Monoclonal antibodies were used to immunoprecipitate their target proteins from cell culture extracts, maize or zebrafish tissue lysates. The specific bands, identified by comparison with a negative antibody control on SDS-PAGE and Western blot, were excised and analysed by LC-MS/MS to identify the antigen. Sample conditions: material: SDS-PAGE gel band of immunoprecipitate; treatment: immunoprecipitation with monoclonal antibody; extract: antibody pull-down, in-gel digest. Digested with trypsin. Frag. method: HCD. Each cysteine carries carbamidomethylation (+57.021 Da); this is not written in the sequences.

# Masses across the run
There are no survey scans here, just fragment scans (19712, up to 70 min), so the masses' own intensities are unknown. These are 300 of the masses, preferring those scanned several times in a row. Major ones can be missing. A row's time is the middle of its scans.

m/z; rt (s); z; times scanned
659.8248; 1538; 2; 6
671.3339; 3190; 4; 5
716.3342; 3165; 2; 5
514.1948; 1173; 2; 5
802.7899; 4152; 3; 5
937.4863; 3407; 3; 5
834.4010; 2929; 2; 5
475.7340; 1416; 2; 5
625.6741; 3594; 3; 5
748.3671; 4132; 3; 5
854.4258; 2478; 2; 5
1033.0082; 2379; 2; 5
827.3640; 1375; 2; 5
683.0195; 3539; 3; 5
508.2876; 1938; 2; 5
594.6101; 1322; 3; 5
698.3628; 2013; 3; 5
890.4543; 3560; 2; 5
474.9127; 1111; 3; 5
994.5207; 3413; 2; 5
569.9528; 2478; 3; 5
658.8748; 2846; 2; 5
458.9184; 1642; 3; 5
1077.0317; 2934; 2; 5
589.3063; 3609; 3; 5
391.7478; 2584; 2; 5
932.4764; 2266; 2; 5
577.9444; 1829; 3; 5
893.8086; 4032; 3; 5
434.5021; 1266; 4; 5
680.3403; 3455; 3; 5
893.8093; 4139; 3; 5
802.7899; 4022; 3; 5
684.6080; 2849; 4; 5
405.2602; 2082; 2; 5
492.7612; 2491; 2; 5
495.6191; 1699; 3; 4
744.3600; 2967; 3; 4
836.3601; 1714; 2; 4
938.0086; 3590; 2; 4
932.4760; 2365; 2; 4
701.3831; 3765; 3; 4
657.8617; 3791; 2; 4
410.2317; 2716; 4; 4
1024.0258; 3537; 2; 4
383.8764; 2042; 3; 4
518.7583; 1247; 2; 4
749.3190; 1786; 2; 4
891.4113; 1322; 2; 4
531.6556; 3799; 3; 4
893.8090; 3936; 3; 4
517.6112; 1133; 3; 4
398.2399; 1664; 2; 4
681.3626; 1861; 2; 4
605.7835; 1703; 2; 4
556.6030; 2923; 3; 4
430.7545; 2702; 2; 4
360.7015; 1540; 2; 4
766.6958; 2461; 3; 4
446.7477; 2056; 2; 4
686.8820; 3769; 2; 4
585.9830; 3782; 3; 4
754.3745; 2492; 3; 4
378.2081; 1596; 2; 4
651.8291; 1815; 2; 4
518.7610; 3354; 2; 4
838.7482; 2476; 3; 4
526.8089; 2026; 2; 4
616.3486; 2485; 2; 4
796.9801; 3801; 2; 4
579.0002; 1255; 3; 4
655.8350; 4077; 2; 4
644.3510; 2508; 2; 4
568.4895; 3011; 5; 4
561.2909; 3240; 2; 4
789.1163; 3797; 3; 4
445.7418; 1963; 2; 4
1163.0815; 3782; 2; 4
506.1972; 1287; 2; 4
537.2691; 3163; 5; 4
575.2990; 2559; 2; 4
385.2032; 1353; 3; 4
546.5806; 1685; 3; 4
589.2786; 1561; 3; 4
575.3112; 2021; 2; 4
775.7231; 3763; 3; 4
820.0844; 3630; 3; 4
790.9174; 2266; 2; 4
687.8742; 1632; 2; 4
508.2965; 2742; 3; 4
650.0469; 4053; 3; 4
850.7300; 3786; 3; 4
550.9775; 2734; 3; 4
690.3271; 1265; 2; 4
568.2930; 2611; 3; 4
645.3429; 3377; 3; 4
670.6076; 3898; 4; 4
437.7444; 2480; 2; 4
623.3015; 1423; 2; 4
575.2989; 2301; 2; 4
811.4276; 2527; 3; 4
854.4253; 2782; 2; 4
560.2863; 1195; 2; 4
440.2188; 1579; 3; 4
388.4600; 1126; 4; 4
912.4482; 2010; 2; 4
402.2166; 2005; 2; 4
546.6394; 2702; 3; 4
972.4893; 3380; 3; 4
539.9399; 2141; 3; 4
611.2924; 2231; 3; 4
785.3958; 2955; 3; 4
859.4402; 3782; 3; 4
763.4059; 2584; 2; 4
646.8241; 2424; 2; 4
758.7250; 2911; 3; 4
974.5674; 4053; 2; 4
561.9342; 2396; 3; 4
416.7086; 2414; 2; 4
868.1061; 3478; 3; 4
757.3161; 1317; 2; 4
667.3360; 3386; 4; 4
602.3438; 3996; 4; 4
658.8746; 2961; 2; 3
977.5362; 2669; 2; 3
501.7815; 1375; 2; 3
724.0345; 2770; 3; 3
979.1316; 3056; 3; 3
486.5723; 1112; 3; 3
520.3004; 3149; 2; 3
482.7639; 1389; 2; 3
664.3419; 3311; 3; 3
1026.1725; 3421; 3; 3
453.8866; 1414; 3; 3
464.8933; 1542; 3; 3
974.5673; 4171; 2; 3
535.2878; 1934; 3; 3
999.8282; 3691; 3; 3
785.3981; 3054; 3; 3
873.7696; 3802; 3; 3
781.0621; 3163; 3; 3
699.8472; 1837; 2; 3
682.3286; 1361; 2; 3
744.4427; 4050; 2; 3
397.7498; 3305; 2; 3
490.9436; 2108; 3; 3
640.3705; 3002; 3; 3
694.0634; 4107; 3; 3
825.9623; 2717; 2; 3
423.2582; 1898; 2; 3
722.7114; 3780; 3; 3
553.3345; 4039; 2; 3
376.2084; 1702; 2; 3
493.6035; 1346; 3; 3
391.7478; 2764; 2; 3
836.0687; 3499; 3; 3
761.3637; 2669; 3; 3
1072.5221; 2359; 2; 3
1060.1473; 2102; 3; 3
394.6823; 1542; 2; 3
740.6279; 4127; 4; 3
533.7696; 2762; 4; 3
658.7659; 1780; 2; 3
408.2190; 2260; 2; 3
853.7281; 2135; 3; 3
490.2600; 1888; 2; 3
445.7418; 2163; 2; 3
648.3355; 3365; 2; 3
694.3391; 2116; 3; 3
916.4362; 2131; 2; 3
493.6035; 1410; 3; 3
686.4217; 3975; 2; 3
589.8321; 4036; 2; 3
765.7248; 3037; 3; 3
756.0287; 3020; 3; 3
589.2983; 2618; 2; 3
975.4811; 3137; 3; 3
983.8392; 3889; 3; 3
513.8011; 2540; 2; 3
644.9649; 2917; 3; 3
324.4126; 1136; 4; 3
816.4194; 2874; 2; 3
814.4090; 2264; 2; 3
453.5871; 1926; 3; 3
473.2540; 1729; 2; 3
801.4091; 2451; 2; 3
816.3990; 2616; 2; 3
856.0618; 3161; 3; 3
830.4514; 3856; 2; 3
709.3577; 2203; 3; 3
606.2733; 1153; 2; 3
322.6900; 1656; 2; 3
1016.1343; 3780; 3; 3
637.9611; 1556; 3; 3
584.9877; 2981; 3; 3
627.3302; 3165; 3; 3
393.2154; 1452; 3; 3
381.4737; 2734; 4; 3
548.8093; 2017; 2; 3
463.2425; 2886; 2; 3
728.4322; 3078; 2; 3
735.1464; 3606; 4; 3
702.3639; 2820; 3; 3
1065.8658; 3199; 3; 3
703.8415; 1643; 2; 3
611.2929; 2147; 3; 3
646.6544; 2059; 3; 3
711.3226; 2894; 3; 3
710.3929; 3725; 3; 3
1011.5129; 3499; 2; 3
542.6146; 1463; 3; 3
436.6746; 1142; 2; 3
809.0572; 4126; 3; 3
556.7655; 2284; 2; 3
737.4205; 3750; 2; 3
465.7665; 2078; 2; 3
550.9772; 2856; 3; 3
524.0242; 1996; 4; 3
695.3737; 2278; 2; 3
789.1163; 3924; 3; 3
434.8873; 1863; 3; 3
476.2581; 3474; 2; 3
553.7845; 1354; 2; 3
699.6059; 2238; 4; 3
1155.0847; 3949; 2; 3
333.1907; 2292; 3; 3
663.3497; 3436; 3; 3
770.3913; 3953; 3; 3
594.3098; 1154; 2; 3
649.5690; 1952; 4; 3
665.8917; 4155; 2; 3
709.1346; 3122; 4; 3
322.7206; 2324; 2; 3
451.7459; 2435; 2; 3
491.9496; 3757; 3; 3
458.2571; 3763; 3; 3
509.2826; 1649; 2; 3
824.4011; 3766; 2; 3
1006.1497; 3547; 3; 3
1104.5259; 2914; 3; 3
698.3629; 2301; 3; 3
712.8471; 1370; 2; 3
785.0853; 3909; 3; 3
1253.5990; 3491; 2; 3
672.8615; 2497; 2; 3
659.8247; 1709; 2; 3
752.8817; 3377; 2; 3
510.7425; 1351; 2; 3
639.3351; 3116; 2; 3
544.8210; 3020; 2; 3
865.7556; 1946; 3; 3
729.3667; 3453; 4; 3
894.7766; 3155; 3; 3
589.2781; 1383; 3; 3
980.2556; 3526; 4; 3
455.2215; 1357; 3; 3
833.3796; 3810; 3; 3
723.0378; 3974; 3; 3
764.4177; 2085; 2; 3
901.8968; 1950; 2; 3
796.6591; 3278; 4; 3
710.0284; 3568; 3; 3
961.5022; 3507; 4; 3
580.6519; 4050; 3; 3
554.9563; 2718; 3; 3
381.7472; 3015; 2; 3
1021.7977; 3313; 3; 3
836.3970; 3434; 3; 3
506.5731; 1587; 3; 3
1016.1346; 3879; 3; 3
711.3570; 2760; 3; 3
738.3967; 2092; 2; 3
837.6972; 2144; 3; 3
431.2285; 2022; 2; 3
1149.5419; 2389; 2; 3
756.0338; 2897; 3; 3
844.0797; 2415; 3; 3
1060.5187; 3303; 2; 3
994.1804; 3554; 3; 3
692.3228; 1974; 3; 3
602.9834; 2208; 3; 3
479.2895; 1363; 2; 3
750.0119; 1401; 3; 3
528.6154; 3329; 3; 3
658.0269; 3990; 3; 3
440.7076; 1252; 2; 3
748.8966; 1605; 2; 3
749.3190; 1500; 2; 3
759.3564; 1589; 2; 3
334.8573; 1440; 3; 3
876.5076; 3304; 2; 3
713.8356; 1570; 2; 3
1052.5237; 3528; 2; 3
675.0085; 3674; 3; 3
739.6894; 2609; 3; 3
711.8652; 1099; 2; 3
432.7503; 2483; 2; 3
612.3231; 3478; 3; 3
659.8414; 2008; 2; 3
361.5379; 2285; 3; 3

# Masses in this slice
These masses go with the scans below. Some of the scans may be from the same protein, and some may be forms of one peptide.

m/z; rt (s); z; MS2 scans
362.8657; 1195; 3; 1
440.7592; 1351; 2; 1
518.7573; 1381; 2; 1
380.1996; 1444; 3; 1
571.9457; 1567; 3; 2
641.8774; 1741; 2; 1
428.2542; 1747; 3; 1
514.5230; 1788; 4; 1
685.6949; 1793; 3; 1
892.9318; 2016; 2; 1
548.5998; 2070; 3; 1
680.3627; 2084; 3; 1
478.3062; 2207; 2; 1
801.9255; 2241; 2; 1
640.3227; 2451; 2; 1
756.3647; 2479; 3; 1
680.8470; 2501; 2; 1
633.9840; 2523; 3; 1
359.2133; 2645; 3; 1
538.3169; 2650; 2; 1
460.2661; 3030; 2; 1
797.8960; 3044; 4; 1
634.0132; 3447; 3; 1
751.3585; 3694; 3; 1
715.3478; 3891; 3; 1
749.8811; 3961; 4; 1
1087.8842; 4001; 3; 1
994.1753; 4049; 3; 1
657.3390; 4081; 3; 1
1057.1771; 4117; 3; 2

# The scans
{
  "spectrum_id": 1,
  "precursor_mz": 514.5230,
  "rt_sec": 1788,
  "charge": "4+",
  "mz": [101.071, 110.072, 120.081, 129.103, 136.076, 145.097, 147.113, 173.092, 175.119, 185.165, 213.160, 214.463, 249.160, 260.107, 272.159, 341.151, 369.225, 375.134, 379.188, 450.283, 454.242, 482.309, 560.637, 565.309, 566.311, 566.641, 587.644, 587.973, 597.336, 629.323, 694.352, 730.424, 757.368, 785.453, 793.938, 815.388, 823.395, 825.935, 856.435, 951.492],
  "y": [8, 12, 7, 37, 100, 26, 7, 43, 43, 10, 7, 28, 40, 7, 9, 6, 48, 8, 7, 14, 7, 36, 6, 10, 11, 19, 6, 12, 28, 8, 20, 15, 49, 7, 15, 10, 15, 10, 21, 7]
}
Peaks accounted for:
101.07  Q immonium
120.08  F immonium
136.08  Y immonium
175.12  y(1)
249.16  a(2)
450.28  y(3)
565.31  y(4)
694.35  y(5)
793.94  y(13)-CH4SO^2
823.40  y(6)
825.94  y(13)^2
951.49  y(7)
Shortlist:
* YLQSVRPLM[+15.9949]KEEDFKR, 90%
From: Carnitine O-palmitoyltransferase 1, liver isoform (CPT1A, P50416, Homo sapiens)

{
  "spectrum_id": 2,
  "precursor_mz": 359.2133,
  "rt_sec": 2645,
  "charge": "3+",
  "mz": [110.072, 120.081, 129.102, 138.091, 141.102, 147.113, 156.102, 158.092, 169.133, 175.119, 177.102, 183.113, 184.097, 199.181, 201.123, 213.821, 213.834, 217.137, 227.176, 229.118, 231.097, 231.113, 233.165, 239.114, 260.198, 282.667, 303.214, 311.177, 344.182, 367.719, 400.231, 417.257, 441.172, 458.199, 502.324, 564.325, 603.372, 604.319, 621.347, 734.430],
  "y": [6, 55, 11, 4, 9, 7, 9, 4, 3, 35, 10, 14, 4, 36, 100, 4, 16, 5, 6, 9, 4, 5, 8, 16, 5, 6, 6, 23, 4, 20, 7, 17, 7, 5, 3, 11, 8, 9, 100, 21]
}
Peaks accounted for:
120.08  F immonium
158.09  y(1)-NH3
175.12  y(1)
199.18  internal LL-CO
201.12  a(2)
227.18  internal LL
229.12  b(2)
282.67  y(4)^2
303.21  y(2)
311.18  y(5)^2
367.72  y(6)^2
400.23  y(3)-NH3
417.26  y(3)
564.33  y(4)
604.32  y(5)-NH3
621.35  y(5)
734.43  y(6)
Shortlist:
* DLLLGFNKR, 99%
From: Integral membrane protein 2A (ITM2A, O43736, Homo sapiens)

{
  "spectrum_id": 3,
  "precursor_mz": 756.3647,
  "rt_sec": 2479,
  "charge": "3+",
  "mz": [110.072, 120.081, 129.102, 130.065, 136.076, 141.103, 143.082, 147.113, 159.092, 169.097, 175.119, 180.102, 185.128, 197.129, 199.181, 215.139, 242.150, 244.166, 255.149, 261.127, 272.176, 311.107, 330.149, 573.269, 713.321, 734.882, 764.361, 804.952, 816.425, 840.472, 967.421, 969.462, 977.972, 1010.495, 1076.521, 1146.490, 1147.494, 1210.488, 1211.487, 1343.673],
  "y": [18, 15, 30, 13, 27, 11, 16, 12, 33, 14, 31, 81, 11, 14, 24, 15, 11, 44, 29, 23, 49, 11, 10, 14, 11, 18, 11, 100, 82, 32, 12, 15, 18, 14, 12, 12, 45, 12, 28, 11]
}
Peaks accounted for:
110.07  H immonium
120.08  F immonium
129.10  y(1)-H2O
136.08  Y immonium
147.11  y(1)
197.13  b(2)-CH4SO
244.17  y(2)
261.13  b(2)
330.15  b(3)-H2O
573.27  internal PPGSAY
816.43  y(8)
1343.67  y(13)
Shortlist:
* IM[+15.9949]SVDYQASFVGHPPGSAYPK, 90%
From: Guanine nucleotide exchange protein SMCR8 (SMCR8, Q8TEV9, Homo sapiens)

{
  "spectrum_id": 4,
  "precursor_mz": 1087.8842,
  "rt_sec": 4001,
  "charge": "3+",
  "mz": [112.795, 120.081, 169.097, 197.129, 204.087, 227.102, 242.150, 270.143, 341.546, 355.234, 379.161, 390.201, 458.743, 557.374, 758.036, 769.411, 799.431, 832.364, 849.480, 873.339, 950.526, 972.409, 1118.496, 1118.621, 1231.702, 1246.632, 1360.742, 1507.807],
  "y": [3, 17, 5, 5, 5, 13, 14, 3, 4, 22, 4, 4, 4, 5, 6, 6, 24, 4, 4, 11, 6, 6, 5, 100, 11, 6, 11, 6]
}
Peaks accounted for:
120.08  F immonium
169.10  internal PA
227.10  internal PE
242.15  b(2)
270.14  internal TPA
355.23  b(3)
390.20  internal ELF
557.37  y(5)
769.41  b(7)
849.48  y(7)
950.53  y(8)
1118.62  y(10)
1231.70  y(11)
1360.74  y(12)
1507.81  y(13)
Shortlist:
* QLLPESTPAGNQEM[+15.9949]ELFELPATYEIGIVR, 90%
From: Polyamine-transporting ATPase 13A3 (ATP13A3, Q9H7F0, Homo sapiens)

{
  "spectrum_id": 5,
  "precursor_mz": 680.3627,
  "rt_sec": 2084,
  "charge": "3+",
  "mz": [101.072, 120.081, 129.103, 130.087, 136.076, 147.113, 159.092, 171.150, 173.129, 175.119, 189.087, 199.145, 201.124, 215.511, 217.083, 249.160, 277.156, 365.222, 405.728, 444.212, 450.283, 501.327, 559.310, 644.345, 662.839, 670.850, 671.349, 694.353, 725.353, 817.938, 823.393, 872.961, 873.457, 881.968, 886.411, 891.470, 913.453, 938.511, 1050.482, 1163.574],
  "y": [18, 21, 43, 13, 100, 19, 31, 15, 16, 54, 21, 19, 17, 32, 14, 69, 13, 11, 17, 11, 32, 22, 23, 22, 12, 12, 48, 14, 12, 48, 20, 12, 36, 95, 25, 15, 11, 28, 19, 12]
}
Relative to scan 1, this peptide measures about 16.00 Da lighter. Shared peaks include scan 1's y(1), y(3), y(5) and y(6). Moved by the same mass, divided by the ion's charge: that scan's y(13)^2 to 817.94.
Peaks accounted for:
101.07  Q immonium
120.08  F immonium
136.08  Y immonium
175.12  y(1)
249.16  a(2)
277.16  b(2)
450.28  y(3)
694.35  y(5)
817.94  y(13)^2
823.39  y(6)
872.96  y(14)-H2O^2
873.46  y(14)-NH3^2
881.97  y(14)^2
938.51  y(15)^2
Shortlist:
* YLQSVRPLMKEEDFKR, 90%
From: Carnitine O-palmitoyltransferase 1, liver isoform (CPT1A, P50416, Homo sapiens)

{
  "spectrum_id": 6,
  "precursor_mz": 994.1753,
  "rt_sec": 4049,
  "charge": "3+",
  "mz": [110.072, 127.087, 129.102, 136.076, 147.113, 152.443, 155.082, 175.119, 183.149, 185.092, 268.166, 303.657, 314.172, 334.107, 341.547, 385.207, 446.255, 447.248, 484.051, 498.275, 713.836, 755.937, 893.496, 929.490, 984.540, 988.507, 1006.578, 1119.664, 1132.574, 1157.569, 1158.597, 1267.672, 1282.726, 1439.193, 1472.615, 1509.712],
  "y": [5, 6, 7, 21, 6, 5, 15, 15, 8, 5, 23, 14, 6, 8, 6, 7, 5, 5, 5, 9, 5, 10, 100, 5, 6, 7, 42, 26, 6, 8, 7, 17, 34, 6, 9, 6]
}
Peaks accounted for:
110.07  H immonium
127.09  a(2)
136.08  Y immonium
155.08  b(2)
175.12  y(1)
268.17  b(3)
334.11  internal AM[+15.9949]D
447.25  y(8)^2
498.28  b(5)
893.50  y(8)
988.51  precursor-NH3^3
1006.58  y(9)
1119.66  y(10)
1132.57  y(19)-H2O^2
1282.73  y(11)
1472.62  b(13)
Shortlist:
* GPLMVNSNYYAM[+15.9949]DLLYILPTHIQAAR, 80%
* GPLM[+15.9949]VNSNYYAMDLLYILPTHIQAAR, 5%
The peaks do not settle the modification site.
From: Carnitine O-palmitoyltransferase 1, liver isoform (CPT1A, P50416, Homo sapiens)

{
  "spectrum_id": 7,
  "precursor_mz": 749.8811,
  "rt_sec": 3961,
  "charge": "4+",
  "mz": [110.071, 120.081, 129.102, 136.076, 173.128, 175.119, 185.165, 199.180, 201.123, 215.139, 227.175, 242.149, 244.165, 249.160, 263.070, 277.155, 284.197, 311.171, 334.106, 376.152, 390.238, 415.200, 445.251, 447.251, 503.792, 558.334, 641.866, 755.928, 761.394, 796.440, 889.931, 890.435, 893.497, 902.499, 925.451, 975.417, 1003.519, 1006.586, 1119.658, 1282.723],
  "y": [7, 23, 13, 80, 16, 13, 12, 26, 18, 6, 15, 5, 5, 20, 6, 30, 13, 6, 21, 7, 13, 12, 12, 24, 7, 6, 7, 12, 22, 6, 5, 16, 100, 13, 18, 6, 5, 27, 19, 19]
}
Peaks accounted for:
110.07  H immonium
136.08  Y immonium
175.12  y(1)
199.18  internal LL-CO
227.18  internal LL
242.15  internal IQ
249.16  internal LY-CO
263.07  internal M[+15.9949]D
277.16  internal LY
334.11  internal AM[+15.9949]D
376.15  internal M[+15.9949]DL
390.24  internal LLY
415.20  b(4)
445.25  y(4)
447.25  y(8)^2
503.79  y(9)^2
558.33  y(5)
641.87  y(11)^2
761.39  y(19)^3
796.44  y(7)
893.50  y(8)
975.42  b(9)-NH3
1006.59  y(9)
1119.66  y(10)
1282.72  y(11)
Shortlist:
* GPLM[+15.9949]VNSNYYAM[+15.9949]DLLYILPTHIQAAR, 90%
From: Carnitine O-palmitoyltransferase 1, liver isoform (CPT1A, P50416, Homo sapiens)

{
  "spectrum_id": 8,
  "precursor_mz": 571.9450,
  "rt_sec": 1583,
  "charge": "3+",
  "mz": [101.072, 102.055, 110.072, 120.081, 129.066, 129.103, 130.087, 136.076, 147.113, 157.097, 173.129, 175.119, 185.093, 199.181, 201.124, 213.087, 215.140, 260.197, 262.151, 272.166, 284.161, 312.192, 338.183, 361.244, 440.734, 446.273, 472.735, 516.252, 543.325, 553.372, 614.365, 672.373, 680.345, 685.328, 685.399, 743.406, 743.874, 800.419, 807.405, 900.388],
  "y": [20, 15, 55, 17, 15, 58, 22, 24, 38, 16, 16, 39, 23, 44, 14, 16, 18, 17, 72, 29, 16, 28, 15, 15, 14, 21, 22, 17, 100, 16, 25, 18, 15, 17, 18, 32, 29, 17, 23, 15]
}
Peaks accounted for:
102.06  E immonium
110.07  H immonium
175.12  y(1)
272.17  y(5)^2
446.27  y(4)
543.33  y(5)
614.37  y(6)
685.40  y(7)
900.39  b(9)
Shortlist:
* AM[+15.9949]IGHTDSAEAAPGTIR, 90%
From: Nucleoside diphosphate kinase, mitochondrial (NME4, O00746, Homo sapiens)

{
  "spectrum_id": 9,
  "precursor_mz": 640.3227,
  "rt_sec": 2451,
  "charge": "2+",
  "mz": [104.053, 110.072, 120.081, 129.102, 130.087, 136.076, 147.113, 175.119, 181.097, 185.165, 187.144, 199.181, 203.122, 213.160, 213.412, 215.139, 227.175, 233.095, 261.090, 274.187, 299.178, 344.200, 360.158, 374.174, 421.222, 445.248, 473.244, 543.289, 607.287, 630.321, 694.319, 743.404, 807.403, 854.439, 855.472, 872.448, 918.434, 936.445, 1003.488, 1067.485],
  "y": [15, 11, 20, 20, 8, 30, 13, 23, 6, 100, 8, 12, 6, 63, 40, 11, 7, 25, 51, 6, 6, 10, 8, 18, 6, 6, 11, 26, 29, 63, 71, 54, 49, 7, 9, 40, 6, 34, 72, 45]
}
Peaks accounted for:
104.05  M immonium
175.12  y(1)
185.17  a(2)
213.16  b(2)
233.10  internal ME-CO
261.09  internal ME
274.19  y(2)
344.20  b(3)
360.16  internal VME
374.17  internal MEL
421.22  y(3)
445.25  a(4)
473.24  b(4)
543.29  y(5)-CH4SO
607.29  y(5)
630.32  y(6)-CH4SO
694.32  y(6)
743.40  y(7)-CH4SO
807.40  y(7)
872.45  y(8)-CH4SO
918.43  y(8)-H2O
936.45  y(8)
1003.49  y(9)-CH4SO
1067.49  y(9)
Shortlist:
* LVMELSGEM[+15.9949]VR, 99%
From: NADH dehydrogenase [ubiquinone] iron-sulfur protein 2, mitochondrial (NDUFS2, O75306, Homo sapiens)

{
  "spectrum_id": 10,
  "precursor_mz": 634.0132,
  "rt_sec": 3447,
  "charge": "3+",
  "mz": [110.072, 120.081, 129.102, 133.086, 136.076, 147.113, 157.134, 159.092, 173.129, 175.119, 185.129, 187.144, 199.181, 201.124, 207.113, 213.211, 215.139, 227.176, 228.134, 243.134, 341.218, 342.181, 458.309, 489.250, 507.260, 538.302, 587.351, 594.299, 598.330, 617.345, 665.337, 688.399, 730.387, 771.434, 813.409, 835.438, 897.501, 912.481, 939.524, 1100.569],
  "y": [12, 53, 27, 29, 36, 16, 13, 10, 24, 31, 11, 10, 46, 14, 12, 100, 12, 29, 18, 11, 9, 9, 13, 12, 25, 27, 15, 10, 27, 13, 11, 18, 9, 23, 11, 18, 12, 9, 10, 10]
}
Peaks accounted for:
175.12  y(1)
199.18  a(2)
227.18  b(2)
341.22  internal LLN
458.31  y(4)
587.35  y(5)
688.40  y(6)
771.43  y(7)-CH4SO
835.44  y(7)
897.50  b(8)
939.52  y(9)-CH4SO
Shortlist:
* LLLNLSENPAM[+15.9949]TEGLLR, 90%
From: Armadillo repeat-containing protein 10 (ARMC10, Q8N2F6, Homo sapiens)

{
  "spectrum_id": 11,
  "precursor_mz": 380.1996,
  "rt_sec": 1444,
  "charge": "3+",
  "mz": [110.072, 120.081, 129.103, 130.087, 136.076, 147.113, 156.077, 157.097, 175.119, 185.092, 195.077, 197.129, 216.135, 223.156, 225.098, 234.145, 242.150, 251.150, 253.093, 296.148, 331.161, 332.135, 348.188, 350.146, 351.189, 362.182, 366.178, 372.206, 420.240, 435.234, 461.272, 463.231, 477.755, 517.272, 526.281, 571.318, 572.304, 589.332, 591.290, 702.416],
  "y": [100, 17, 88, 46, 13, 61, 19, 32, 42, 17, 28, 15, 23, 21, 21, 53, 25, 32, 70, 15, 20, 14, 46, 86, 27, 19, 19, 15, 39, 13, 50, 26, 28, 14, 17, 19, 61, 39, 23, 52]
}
Peaks accounted for:
110.07  H immonium
129.10  y(1)-H2O
130.09  y(1)-NH3
147.11  y(1)
157.10  a(2)
185.09  b(2)
216.14  y(2)-H2O
223.16  internal HI-CO
225.10  internal DH-CO
234.15  y(2)
242.15  internal IQ
251.15  internal HI
253.09  internal DH
331.16  y(3)-NH3
348.19  y(3)
350.15  internal PDH
351.19  y(9)^3
366.18  internal DHI
420.24  y(7)^2
461.27  y(4)
463.23  internal PDHI
477.76  y(8)^2
517.27  y(9)-H2O^2
526.28  y(9)^2
571.32  y(5)-H2O
572.30  y(5)-NH3
589.33  y(5)
591.29  internal PDHIQ
702.42  y(6)
Shortlist:
* SPDHIQLNSK, 99%
From: Ras-related protein Rab-43 (RAB43, Q86YS6, Homo sapiens)

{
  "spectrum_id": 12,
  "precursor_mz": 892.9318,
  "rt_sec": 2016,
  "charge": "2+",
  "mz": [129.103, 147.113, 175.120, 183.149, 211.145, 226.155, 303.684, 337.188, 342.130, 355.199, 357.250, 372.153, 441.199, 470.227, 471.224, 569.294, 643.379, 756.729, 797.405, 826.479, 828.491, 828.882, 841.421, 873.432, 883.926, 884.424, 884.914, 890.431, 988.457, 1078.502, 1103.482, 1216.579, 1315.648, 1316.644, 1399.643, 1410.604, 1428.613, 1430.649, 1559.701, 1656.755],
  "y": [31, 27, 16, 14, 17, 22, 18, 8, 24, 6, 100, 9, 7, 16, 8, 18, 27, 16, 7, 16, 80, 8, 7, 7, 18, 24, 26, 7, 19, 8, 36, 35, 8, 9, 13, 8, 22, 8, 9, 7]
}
Peaks accounted for:
129.10  y(1)-H2O
147.11  y(1)
183.15  internal PL-CO
211.15  internal PL
226.16  b(2)
337.19  b(3)-H2O
342.13  internal PED
355.20  b(3)
357.25  y(3)
441.20  internal PEDV
470.23  b(4)
569.29  b(5)
643.38  y(7)
797.41  b(7)
828.88  y(16)^2
873.43  y(9)
883.93  precursor-H2O^2
884.42  precursor-NH3^2
988.46  y(10)
1103.48  y(11)
1216.58  y(12)
1315.65  y(13)
1316.64  y(13) M+1
1410.60  b(14)-H2O
1428.61  b(14)
1430.65  y(14)
1559.70  y(15)
1656.76  y(16)
Shortlist:
* KPEDVLDDDDAGSAPLK, 99%
From: Basigin (BSG, P35613, Homo sapiens)

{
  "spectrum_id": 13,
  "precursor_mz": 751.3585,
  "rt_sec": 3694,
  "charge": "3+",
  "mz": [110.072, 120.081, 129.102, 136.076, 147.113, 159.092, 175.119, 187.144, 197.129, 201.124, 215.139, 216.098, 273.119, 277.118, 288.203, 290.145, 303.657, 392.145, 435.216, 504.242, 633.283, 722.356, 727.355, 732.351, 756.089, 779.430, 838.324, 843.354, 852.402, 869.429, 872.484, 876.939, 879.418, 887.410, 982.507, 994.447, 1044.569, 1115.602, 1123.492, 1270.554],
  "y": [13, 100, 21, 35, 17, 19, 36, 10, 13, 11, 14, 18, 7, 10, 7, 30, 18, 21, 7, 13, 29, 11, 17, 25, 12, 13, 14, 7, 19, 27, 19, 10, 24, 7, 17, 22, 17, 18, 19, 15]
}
Peaks accounted for:
110.07  H immonium
120.08  F immonium
175.12  y(1)
187.14  internal IT-CO
197.13  internal IT-H2O
215.14  internal IT
216.10  internal TN
273.12  y(2)-NH3
277.12  internal FE
290.15  y(2)
392.15  internal FED
435.22  b(7)^2
504.24  y(4)
633.28  y(5)
722.36  b(6)
732.35  y(6)
852.40  b(7)-NH3
869.43  b(7)
879.42  y(7)
982.51  b(8)
994.45  y(8)
1123.49  y(9)
1270.55  y(10)
Shortlist:
* QQHITNFLFEDFVEVDDR, 99%
From: Guanine nucleotide exchange protein SMCR8 (SMCR8, Q8TEV9, Homo sapiens)

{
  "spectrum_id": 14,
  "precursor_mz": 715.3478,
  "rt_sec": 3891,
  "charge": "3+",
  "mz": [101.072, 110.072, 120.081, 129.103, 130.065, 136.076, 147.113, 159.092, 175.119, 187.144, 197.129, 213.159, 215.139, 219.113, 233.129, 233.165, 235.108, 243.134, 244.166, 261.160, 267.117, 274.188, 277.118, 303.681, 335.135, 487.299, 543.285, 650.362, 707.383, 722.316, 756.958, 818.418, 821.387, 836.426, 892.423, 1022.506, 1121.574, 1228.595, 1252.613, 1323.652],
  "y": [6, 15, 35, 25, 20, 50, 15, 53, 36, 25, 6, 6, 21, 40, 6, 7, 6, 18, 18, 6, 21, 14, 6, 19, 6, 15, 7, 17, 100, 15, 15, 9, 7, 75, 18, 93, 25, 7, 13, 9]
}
Peaks accounted for:
136.08  Y immonium
159.09  W immonium
175.12  y(1)
197.13  internal PV
267.12  a(2)
274.19  y(2)
335.14  internal GYN
487.30  y(4)
650.36  y(5)
707.38  y(6)
722.32  b(7)
818.42  y(7)-H2O
821.39  b(8)
836.43  y(7)
892.42  b(9)
1022.51  y(8)
1121.57  y(9)
1252.61  y(10)
1323.65  y(11)
Shortlist:
* YMSSGPVVAMVWEGYNVVR, 99%
From: Nucleoside diphosphate kinase, mitochondrial (NME4, O00746, Homo sapiens)

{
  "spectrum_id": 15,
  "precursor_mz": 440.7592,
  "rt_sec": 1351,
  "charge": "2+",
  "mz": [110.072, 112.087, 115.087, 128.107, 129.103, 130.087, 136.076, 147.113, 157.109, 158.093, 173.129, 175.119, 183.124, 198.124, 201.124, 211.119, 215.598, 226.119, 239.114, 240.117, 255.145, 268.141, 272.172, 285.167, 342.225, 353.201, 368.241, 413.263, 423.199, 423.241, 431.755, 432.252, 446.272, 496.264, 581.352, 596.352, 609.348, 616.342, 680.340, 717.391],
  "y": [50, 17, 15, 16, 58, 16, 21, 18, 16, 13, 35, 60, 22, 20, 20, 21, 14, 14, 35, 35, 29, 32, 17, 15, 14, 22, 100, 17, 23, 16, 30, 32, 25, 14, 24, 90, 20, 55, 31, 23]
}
Peaks accounted for:
112.09  R-NH3 immonium
157.11  y(1)-H2O
158.09  y(1)-NH3
175.12  y(1)
255.15  y(2)-NH3
268.14  b(2)-NH3
272.17  y(2)
285.17  b(2)
431.76  precursor-H2O^2
432.25  precursor-H2O^2 M+1
496.26  b(4)
581.35  a(5)
596.35  y(5)
609.35  b(5)
Shortlist:
* QRPNLPR, 98%
From: TraB domain-containing protein (TRABD, Q9H4I3, Homo sapiens)

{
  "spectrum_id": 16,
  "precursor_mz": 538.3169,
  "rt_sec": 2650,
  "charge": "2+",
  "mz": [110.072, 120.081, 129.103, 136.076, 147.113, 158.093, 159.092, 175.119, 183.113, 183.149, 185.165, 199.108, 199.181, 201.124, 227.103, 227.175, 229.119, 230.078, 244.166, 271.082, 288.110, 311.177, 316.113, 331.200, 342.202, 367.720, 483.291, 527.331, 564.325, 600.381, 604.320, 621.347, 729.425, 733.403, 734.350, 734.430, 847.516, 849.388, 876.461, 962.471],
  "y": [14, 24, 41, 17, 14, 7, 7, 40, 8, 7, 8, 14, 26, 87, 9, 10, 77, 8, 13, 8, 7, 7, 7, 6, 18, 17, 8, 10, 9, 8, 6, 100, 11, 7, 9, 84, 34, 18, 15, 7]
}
Same neutral mass as scan 2, in a different charge state and at about the same time. Shared peaks include scan 2's b(2), y(1), y(4), y(5), y(5)^2, y(6) and y(6)^2.
Peaks accounted for:
120.08  F immonium
158.09  y(1)-NH3
175.12  y(1)
199.18  internal LL-CO
201.12  a(2)
227.18  internal LL
229.12  b(2)
311.18  y(5)^2
342.20  b(3)
367.72  y(6)^2
564.33  y(4)
604.32  y(5)-NH3
621.35  y(5)
734.43  y(6)
847.52  y(7)
Shortlist:
* DLLLGFNKR, 99%
From: Integral membrane protein 2A (ITM2A, O43736, Homo sapiens)

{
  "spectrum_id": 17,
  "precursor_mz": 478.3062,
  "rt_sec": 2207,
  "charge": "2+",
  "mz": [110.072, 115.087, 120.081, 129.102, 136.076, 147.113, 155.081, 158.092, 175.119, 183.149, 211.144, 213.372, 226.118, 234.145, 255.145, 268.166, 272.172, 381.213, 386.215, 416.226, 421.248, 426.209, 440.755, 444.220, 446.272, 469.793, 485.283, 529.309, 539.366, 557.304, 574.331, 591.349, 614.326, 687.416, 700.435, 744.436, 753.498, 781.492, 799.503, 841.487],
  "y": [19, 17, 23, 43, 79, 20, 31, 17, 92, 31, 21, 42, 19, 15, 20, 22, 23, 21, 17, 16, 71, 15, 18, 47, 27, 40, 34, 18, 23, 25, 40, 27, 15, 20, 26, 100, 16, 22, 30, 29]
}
Peaks accounted for:
158.09  y(1)-NH3
175.12  y(1)
469.79  precursor-NH3^2
539.37  b(5)
700.44  y(6)
753.50  a(7)
781.49  b(7)
799.50  y(7)
Shortlist:
* RVLGLLER, 99%
From: Nondiscriminating glutamyl-tRNA synthetase EARS2, mitochondrial (EARS2, Q5JPH6, Homo sapiens)

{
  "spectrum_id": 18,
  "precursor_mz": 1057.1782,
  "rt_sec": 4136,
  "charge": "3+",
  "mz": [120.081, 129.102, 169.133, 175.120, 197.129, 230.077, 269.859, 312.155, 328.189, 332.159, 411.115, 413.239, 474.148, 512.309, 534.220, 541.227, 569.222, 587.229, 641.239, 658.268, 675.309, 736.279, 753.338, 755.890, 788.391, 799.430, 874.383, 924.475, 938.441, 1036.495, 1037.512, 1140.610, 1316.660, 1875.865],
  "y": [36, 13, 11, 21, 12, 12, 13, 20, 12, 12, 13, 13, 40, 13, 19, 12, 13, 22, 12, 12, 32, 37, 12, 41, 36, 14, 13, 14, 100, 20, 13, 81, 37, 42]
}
Peaks accounted for:
120.08  F immonium
129.10  y(1)-H2O
169.13  internal VP-CO
197.13  internal VP
230.08  internal DN
312.16  internal DVP
328.19  internal IDV
332.16  internal PSF
413.24  internal AIID
474.15  b(4)
534.22  internal PSFSD
569.22  b(5)-H2O
587.23  b(5)
641.24  b(6)-NH3
658.27  b(6)
675.31  y(5)
753.34  b(7)-H2O
788.39  y(6)
938.44  y(17)^2
1036.50  y(19)^2
1140.61  y(10)
1316.66  b(25)^2
1875.87  y(17)
Shortlist:
* EDDNIAIIDVPVPSFSDSDPAAIIHDFEK, 90%
From: Integral membrane protein 2A (ITM2A, O43736, Homo sapiens)

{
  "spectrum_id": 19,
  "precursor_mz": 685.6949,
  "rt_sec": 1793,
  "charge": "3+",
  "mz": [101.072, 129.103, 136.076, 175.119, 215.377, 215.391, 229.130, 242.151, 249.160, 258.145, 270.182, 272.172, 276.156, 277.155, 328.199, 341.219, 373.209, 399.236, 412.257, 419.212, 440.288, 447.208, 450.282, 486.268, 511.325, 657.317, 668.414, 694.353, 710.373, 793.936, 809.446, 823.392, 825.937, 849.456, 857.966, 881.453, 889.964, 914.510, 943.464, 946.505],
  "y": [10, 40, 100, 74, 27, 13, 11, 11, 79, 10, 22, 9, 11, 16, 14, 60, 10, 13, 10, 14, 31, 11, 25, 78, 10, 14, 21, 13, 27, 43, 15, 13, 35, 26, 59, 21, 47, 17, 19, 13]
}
The same neutral mass as scan 1, at another charge and at about the same time. Shared peaks include that scan's y(1), y(3), y(5), y(6) and y(13)^2.
Peaks accounted for:
101.07  Q immonium
136.08  Y immonium
175.12  y(1)
249.16  a(2)
277.16  b(2)
450.28  y(3)
694.35  y(5)
793.94  y(13)-CH4SO^2
823.39  y(6)
825.94  y(13)^2
857.97  y(14)-CH4SO^2
881.45  y(14)-NH3^2
889.96  y(14)^2
914.51  y(15)-CH4SO^2
946.51  y(15)^2
Shortlist:
* YLQSVRPLM[+15.9949]KEEDFKR, 90%
From: Carnitine O-palmitoyltransferase 1, liver isoform (CPT1A, P50416, Homo sapiens)

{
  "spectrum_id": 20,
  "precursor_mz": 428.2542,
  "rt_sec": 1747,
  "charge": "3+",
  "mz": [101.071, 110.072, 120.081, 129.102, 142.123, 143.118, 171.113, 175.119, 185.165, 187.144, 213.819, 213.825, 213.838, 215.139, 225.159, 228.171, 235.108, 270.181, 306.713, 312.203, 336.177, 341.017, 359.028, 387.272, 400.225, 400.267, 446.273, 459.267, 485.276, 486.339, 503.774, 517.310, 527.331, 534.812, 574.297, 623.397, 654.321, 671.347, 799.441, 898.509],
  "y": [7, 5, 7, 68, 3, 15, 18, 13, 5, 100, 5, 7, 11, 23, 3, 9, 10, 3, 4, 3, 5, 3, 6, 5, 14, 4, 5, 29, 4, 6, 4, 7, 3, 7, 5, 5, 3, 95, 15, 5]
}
Peaks accounted for:
101.07  Q immonium
143.12  internal VA-CO
171.11  internal VA
175.12  y(1)
187.14  a(2)
215.14  b(2)
228.17  internal VK
270.18  internal VAV
336.18  y(6)^2
400.23  y(7)^2
459.27  y(4)
485.28  y(9)^2
534.81  y(10)^2
574.30  y(5)
654.32  y(6)-NH3
671.35  y(6)
799.44  y(7)
898.51  y(8)
Shortlist:
* TLVAVKPDGVQR, 99%
From: Nucleoside diphosphate kinase, mitochondrial (NME4, O00746, Homo sapiens)

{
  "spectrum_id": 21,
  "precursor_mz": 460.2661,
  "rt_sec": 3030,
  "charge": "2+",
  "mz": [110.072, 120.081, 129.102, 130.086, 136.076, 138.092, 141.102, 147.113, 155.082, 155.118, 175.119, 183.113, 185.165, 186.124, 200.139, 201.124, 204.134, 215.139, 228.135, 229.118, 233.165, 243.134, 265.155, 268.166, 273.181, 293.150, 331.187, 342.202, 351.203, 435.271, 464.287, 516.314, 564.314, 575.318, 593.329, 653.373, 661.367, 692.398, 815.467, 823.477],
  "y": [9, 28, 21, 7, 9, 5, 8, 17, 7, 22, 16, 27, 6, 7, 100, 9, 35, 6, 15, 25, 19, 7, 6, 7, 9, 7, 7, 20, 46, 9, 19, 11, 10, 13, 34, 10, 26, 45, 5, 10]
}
Peaks accounted for:
120.08  F immonium
129.10  y(1)-H2O
130.09  y(1)-NH3
147.11  y(1)
186.12  y(2)-H2O
200.14  a(2)
201.12  internal VE-CO
204.13  y(2)
215.14  internal EL-CO
228.14  b(2)
229.12  internal VE
243.13  internal EL
342.20  internal LVE
351.20  y(3)
464.29  y(4)
575.32  y(5)-H2O
593.33  y(5)
692.40  y(6)
Shortlist:
* NLVELFGK, 99%
From: Integral membrane protein 2A (ITM2A, O43736, Homo sapiens)

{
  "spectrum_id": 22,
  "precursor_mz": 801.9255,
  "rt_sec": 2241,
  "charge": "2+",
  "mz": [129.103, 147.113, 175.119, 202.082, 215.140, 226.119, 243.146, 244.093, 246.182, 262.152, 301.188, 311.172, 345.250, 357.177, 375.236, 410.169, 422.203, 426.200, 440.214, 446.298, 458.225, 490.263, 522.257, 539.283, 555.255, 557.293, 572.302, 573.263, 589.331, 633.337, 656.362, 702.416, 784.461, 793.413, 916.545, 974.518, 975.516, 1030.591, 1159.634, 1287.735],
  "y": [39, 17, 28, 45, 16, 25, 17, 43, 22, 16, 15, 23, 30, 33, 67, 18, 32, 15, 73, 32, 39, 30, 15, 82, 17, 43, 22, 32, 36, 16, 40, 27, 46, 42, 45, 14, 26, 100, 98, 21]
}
Peaks accounted for:
175.12  y(1)
202.08  b(2)
215.14  internal IT
243.15  internal NK
244.09  internal EN
262.15  y(2)
357.18  internal ENI
375.24  y(3)
458.23  internal ENIT
490.26  y(4)
555.26  b(5)-H2O
572.30  y(5)-NH3
573.26  b(5)
589.33  y(5)
702.42  y(6)
793.41  precursor-NH3^2
916.55  y(8)
1030.59  y(9)
1159.63  y(10)
1287.74  y(11)
Shortlist:
* SNNKENITIVDISR, 99%
From: Transmembrane protein 126A (TMEM126A, Q9H061, Homo sapiens)

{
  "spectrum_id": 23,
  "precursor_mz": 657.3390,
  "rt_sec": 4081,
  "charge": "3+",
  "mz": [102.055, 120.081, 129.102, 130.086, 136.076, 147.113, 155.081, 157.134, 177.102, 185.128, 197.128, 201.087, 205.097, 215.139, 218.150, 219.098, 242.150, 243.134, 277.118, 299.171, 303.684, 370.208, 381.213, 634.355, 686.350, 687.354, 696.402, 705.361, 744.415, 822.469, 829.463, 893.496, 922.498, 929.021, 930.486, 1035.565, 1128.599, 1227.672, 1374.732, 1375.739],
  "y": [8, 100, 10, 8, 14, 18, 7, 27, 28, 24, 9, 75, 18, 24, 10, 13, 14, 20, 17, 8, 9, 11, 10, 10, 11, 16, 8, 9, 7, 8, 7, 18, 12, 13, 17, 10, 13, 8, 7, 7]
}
Peaks accounted for: -
Shortlist: unassigned

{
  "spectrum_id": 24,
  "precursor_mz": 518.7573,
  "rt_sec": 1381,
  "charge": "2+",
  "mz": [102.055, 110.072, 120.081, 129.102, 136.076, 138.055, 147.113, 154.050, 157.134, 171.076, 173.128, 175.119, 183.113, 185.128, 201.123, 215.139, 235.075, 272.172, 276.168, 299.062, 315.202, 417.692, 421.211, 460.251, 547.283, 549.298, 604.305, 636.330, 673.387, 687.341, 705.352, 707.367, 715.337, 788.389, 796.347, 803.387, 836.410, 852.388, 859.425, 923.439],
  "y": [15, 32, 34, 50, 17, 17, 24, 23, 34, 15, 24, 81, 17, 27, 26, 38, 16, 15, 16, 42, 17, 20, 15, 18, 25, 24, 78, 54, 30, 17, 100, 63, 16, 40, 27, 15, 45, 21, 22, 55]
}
Peaks accounted for:
157.13  a(2)
175.12  y(1)
185.13  b(2)
417.69  y(8)-H2O^2
460.25  y(4)
547.28  y(5)
604.31  y(6)
687.34  y(7)-H2O
705.35  y(7)
788.39  y(8)-CH4SO
852.39  y(8)
859.43  y(9)-CH4SO
Shortlist:
* LAM[+15.9949]TGSGIDR, 99%
From: Carnitine O-palmitoyltransferase 1, liver isoform (CPT1A, P50416, Homo sapiens)

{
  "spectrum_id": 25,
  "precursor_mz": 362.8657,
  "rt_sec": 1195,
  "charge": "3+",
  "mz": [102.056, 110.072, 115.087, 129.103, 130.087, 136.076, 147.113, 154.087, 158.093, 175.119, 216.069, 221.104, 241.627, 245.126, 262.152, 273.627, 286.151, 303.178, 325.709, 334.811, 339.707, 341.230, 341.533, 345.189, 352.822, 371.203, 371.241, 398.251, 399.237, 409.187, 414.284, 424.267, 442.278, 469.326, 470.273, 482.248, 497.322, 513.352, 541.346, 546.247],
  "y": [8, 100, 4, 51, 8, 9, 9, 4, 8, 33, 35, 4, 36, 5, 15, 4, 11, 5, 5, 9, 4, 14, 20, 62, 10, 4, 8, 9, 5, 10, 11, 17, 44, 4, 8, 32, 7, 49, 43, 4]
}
Peaks accounted for:
110.07  H immonium
158.09  y(1)-NH3
175.12  y(1)
241.63  y(4)-CH4SO^2
245.13  y(2)-NH3
262.15  y(2)
273.63  y(4)^2
339.71  b(6)^2
341.23  b(3)
341.53  precursor-CH4SO^3
345.19  y(3)-CH4SO
409.19  y(3)
414.28  a(4)
424.27  b(4)-H2O
442.28  b(4)
482.25  y(4)-CH4SO
513.35  a(5)
541.35  b(5)
546.25  y(4)
Shortlist:
* RLATVHM[+15.9949]SR, 99%
From: Putative lipid scramblase CLPTM1 (CLPTM1, O96005, Homo sapiens)

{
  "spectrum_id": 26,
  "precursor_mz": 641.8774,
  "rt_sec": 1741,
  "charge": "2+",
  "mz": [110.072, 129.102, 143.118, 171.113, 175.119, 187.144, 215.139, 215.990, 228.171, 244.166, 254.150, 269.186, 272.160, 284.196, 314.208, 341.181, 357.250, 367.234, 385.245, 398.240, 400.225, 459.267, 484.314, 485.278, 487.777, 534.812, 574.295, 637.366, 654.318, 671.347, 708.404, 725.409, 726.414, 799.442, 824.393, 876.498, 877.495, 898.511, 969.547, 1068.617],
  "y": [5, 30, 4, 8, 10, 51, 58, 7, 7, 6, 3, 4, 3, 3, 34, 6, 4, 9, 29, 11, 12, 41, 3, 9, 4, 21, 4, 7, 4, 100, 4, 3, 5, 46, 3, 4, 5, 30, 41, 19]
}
Same neutral mass as scan 20, at another charge and at about the same time. The peaks in common include that scan's y(4), y(5), y(6), y(7), y(7)^2, y(8), y(9)^2 and y(10)^2.
Peaks accounted for:
143.12  internal VA-CO
171.11  internal VA
175.12  y(1)
187.14  a(2)
215.14  b(2)
228.17  internal VK
284.20  internal LVA
314.21  b(3)
341.18  internal KPD
357.25  a(4)
367.23  b(4)-H2O
385.25  b(4)
400.23  y(7)^2
459.27  y(4)
484.31  b(5)
485.28  y(9)^2
534.81  y(10)^2
574.30  y(5)
654.32  y(6)-NH3
671.35  y(6)
799.44  y(7)
898.51  y(8)
969.55  y(9)
1068.62  y(10)
Shortlist:
* TLVAVKPDGVQR, 99%
From: Nucleoside diphosphate kinase, mitochondrial (NME4, O00746, Homo sapiens)
Likely co-fragmented peptide: GSTHPQPGVSPPAAPAAPGPK, charge 3, m/z 641.00; its peaks: y(2) 244.17, y(4) 398.24, y(7) 637.37, y(8) 708.40, y(10) 876.50

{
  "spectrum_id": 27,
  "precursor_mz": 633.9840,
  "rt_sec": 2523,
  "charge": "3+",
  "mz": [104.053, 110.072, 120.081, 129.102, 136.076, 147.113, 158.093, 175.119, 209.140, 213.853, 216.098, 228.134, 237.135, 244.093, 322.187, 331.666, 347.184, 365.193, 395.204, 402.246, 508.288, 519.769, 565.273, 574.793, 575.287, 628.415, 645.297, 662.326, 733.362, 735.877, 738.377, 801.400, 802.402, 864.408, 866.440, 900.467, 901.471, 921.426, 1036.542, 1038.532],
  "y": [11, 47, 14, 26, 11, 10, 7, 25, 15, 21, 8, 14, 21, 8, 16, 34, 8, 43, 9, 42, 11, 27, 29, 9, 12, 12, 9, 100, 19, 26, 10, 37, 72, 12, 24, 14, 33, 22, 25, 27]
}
Peaks accounted for:
104.05  M immonium
110.07  H immonium
120.08  F immonium
158.09  y(1)-NH3
175.12  y(1)
244.09  internal GGE
322.19  y(2)
331.67  y(6)^2
395.20  b(4)
508.29  b(5)
565.27  y(5)
575.29  b(11)-H2O^2
645.30  y(6)-NH3
662.33  y(6)
733.36  y(7)
738.38  b(7)
864.41  y(8)
866.44  b(8)
921.43  y(9)
1036.54  b(10)
Shortlist:
* VSAHITEQLGMAPGGEFR, 99%
From: TraB domain-containing protein (TRABD, Q9H4I3, Homo sapiens)

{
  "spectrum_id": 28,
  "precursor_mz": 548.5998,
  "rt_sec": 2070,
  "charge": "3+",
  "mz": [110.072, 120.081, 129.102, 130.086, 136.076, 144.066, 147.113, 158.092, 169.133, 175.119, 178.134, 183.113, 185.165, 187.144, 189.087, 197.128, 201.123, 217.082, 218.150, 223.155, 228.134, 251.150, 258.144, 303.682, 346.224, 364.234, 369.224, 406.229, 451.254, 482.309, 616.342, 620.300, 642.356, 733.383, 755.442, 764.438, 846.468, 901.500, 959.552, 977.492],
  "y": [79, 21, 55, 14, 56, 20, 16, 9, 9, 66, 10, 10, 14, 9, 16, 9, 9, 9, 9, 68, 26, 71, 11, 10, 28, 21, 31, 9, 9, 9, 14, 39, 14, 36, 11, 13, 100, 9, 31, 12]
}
Peaks accounted for:
110.07  H immonium
136.08  Y immonium
158.09  y(1)-NH3
175.12  y(1)
189.09  a(2)
217.08  b(2)
369.22  y(3)
482.31  y(4)
764.44  y(7)-CH4SO
901.50  y(8)-CH4SO
Shortlist:
* DTYDALHM[+15.9949]QALPPR, 90%
From: T-cell surface glycoprotein CD3 zeta chain (CD247, P20963, Homo sapiens)
Likely co-fragmented peptide: HLLIGVSSDR, charge 2, m/z 548.81; its peaks: b(2) 251.15, b(3) 364.23, y(6) 620.30, y(7) 733.38, y(8) 846.47, y(9) 959.55

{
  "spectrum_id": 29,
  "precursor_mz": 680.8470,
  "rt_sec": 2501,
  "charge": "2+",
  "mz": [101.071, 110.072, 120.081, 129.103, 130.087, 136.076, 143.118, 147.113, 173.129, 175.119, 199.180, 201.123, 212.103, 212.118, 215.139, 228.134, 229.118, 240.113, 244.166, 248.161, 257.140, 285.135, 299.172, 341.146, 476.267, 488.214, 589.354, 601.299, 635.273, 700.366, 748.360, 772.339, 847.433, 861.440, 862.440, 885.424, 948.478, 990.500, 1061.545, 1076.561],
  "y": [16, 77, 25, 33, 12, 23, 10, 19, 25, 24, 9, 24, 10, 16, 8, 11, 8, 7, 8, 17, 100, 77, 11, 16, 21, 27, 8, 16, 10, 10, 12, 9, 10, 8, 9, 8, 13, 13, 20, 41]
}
Peaks accounted for:
110.07  H immonium
120.08  F immonium
129.10  y(1)-H2O
130.09  y(1)-NH3
147.11  y(1)
201.12  internal VE-CO
212.10  internal PN
229.12  internal VE
248.16  y(2)
257.14  a(2)
285.14  b(2)
341.15  internal PNE
476.27  y(4)
488.21  internal FPNE
589.35  y(5)
601.30  internal PNEFI
700.37  internal PNEFIV
772.34  b(6)
885.42  b(7)
1076.56  y(9)
Shortlist:
* HFPNEFIVETK, 99%
From: Integral membrane protein 2A (ITM2A, O43736, Homo sapiens)

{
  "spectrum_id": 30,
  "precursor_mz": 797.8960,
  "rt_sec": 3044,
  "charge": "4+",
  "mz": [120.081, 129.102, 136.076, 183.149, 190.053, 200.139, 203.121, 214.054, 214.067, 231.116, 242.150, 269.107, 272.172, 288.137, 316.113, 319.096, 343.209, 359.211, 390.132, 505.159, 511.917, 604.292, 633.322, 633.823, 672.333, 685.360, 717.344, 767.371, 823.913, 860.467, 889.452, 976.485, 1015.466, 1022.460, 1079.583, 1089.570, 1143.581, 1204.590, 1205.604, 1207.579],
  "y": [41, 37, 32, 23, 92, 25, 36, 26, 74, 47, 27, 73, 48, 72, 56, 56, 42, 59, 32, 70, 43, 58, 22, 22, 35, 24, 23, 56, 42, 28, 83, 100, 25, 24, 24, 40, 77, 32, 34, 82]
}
Peaks accounted for:
120.08  F immonium
129.10  y(1)-H2O
136.08  Y immonium
269.11  b(2)
511.92  b(14)^3
672.33  y(5)
767.37  b(14)^2
823.91  b(15)^2
1015.47  y(8)
Shortlist:
* MHAAYIRPGGVHQDLPLGLM[+15.9949]DDIYQFSK, 60%
From: NADH dehydrogenase [ubiquinone] iron-sulfur protein 2, mitochondrial (NDUFS2, O75306, Homo sapiens), if the peptide is right

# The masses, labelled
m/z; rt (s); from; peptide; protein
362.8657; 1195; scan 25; RLATVHM[+15.9949]SR; CLPTM1
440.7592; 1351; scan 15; QRPNLPR; TRABD
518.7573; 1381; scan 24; LAM[+15.9949]TGSGIDR; CPT1A
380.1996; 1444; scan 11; SPDHIQLNSK; RAB43
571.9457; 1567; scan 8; AM[+15.9949]IGHTDSAEAAPGTIR; NME4
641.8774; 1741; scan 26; TLVAVKPDGVQR; NME4
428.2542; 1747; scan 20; TLVAVKPDGVQR; NME4
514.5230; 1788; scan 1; YLQSVRPLM[+15.9949]KEEDFKR; CPT1A
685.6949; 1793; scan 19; YLQSVRPLM[+15.9949]KEEDFKR; CPT1A
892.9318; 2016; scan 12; KPEDVLDDDDAGSAPLK; BSG
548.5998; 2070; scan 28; DTYDALHM[+15.9949]QALPPR; CD247
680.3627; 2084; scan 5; YLQSVRPLMKEEDFKR; CPT1A
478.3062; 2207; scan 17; RVLGLLER; EARS2
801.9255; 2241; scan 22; SNNKENITIVDISR; TMEM126A
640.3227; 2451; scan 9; LVMELSGEM[+15.9949]VR; NDUFS2
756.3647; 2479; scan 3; IM[+15.9949]SVDYQASFVGHPPGSAYPK; SMCR8
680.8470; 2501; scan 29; HFPNEFIVETK; ITM2A
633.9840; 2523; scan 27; VSAHITEQLGMAPGGEFR; TRABD
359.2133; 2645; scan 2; DLLLGFNKR; ITM2A
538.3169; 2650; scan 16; DLLLGFNKR; ITM2A
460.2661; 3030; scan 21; NLVELFGK; ITM2A
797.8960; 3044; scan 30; MHAAYIRPGGVHQDLPLGLM[+15.9949]DDIYQFSK (uncertain); NDUFS2, if the peptide is right
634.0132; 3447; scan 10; LLLNLSENPAM[+15.9949]TEGLLR; ARMC10
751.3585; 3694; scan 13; QQHITNFLFEDFVEVDDR; SMCR8
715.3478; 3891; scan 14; YMSSGPVVAMVWEGYNVVR; NME4
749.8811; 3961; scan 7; GPLM[+15.9949]VNSNYYAM[+15.9949]DLLYILPTHIQAAR; CPT1A
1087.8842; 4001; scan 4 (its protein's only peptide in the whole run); QLLPESTPAGNQEM[+15.9949]ELFELPATYEIGIVR; ATP13A3 (rests on one peptide)
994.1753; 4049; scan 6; GPLMVNSNYYAM[+15.9949]DLLYILPTHIQAAR (site uncertain); CPT1A
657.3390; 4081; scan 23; no label; -
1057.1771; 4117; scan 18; EDDNIAIIDVPVPSFSDSDPAAIIHDFEK; ITM2A

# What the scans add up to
- Scans 1, 5, 6, 7, 19 and 24: 3 peptides of Carnitine O-palmitoyltransferase 1, liver isoform (CPT1A, P50416, Homo sapiens). These scans cover residues 186-201, 246-271 and 646-655 of its 773 residues.
- Scans 2, 16, 18, 21 and 29: 4 peptides of Integral membrane protein 2A (ITM2A, O43736, Homo sapiens). These scans cover residues 119-147, 175-182, 231-239 and 249-259 of its 263 residues.
- Scans 3 and 13: 2 peptides of Guanine nucleotide exchange protein SMCR8 (SMCR8, Q8TEV9, Homo sapiens). These scans cover residues 94-114 and 364-381 of its 937 residues.
- Scans 8, 14, 20 and 26: 3 peptides of Nucleoside diphosphate kinase, mitochondrial (NME4, O00746, Homo sapiens). These scans cover residues 40-51, 100-118 and 122-138 of its 187 residues.
- Scans 15 and 27: 2 peptides of TraB domain-containing protein (TRABD, Q9H4I3, Homo sapiens). These scans cover residues 56-62 and 155-172 of its 376 residues.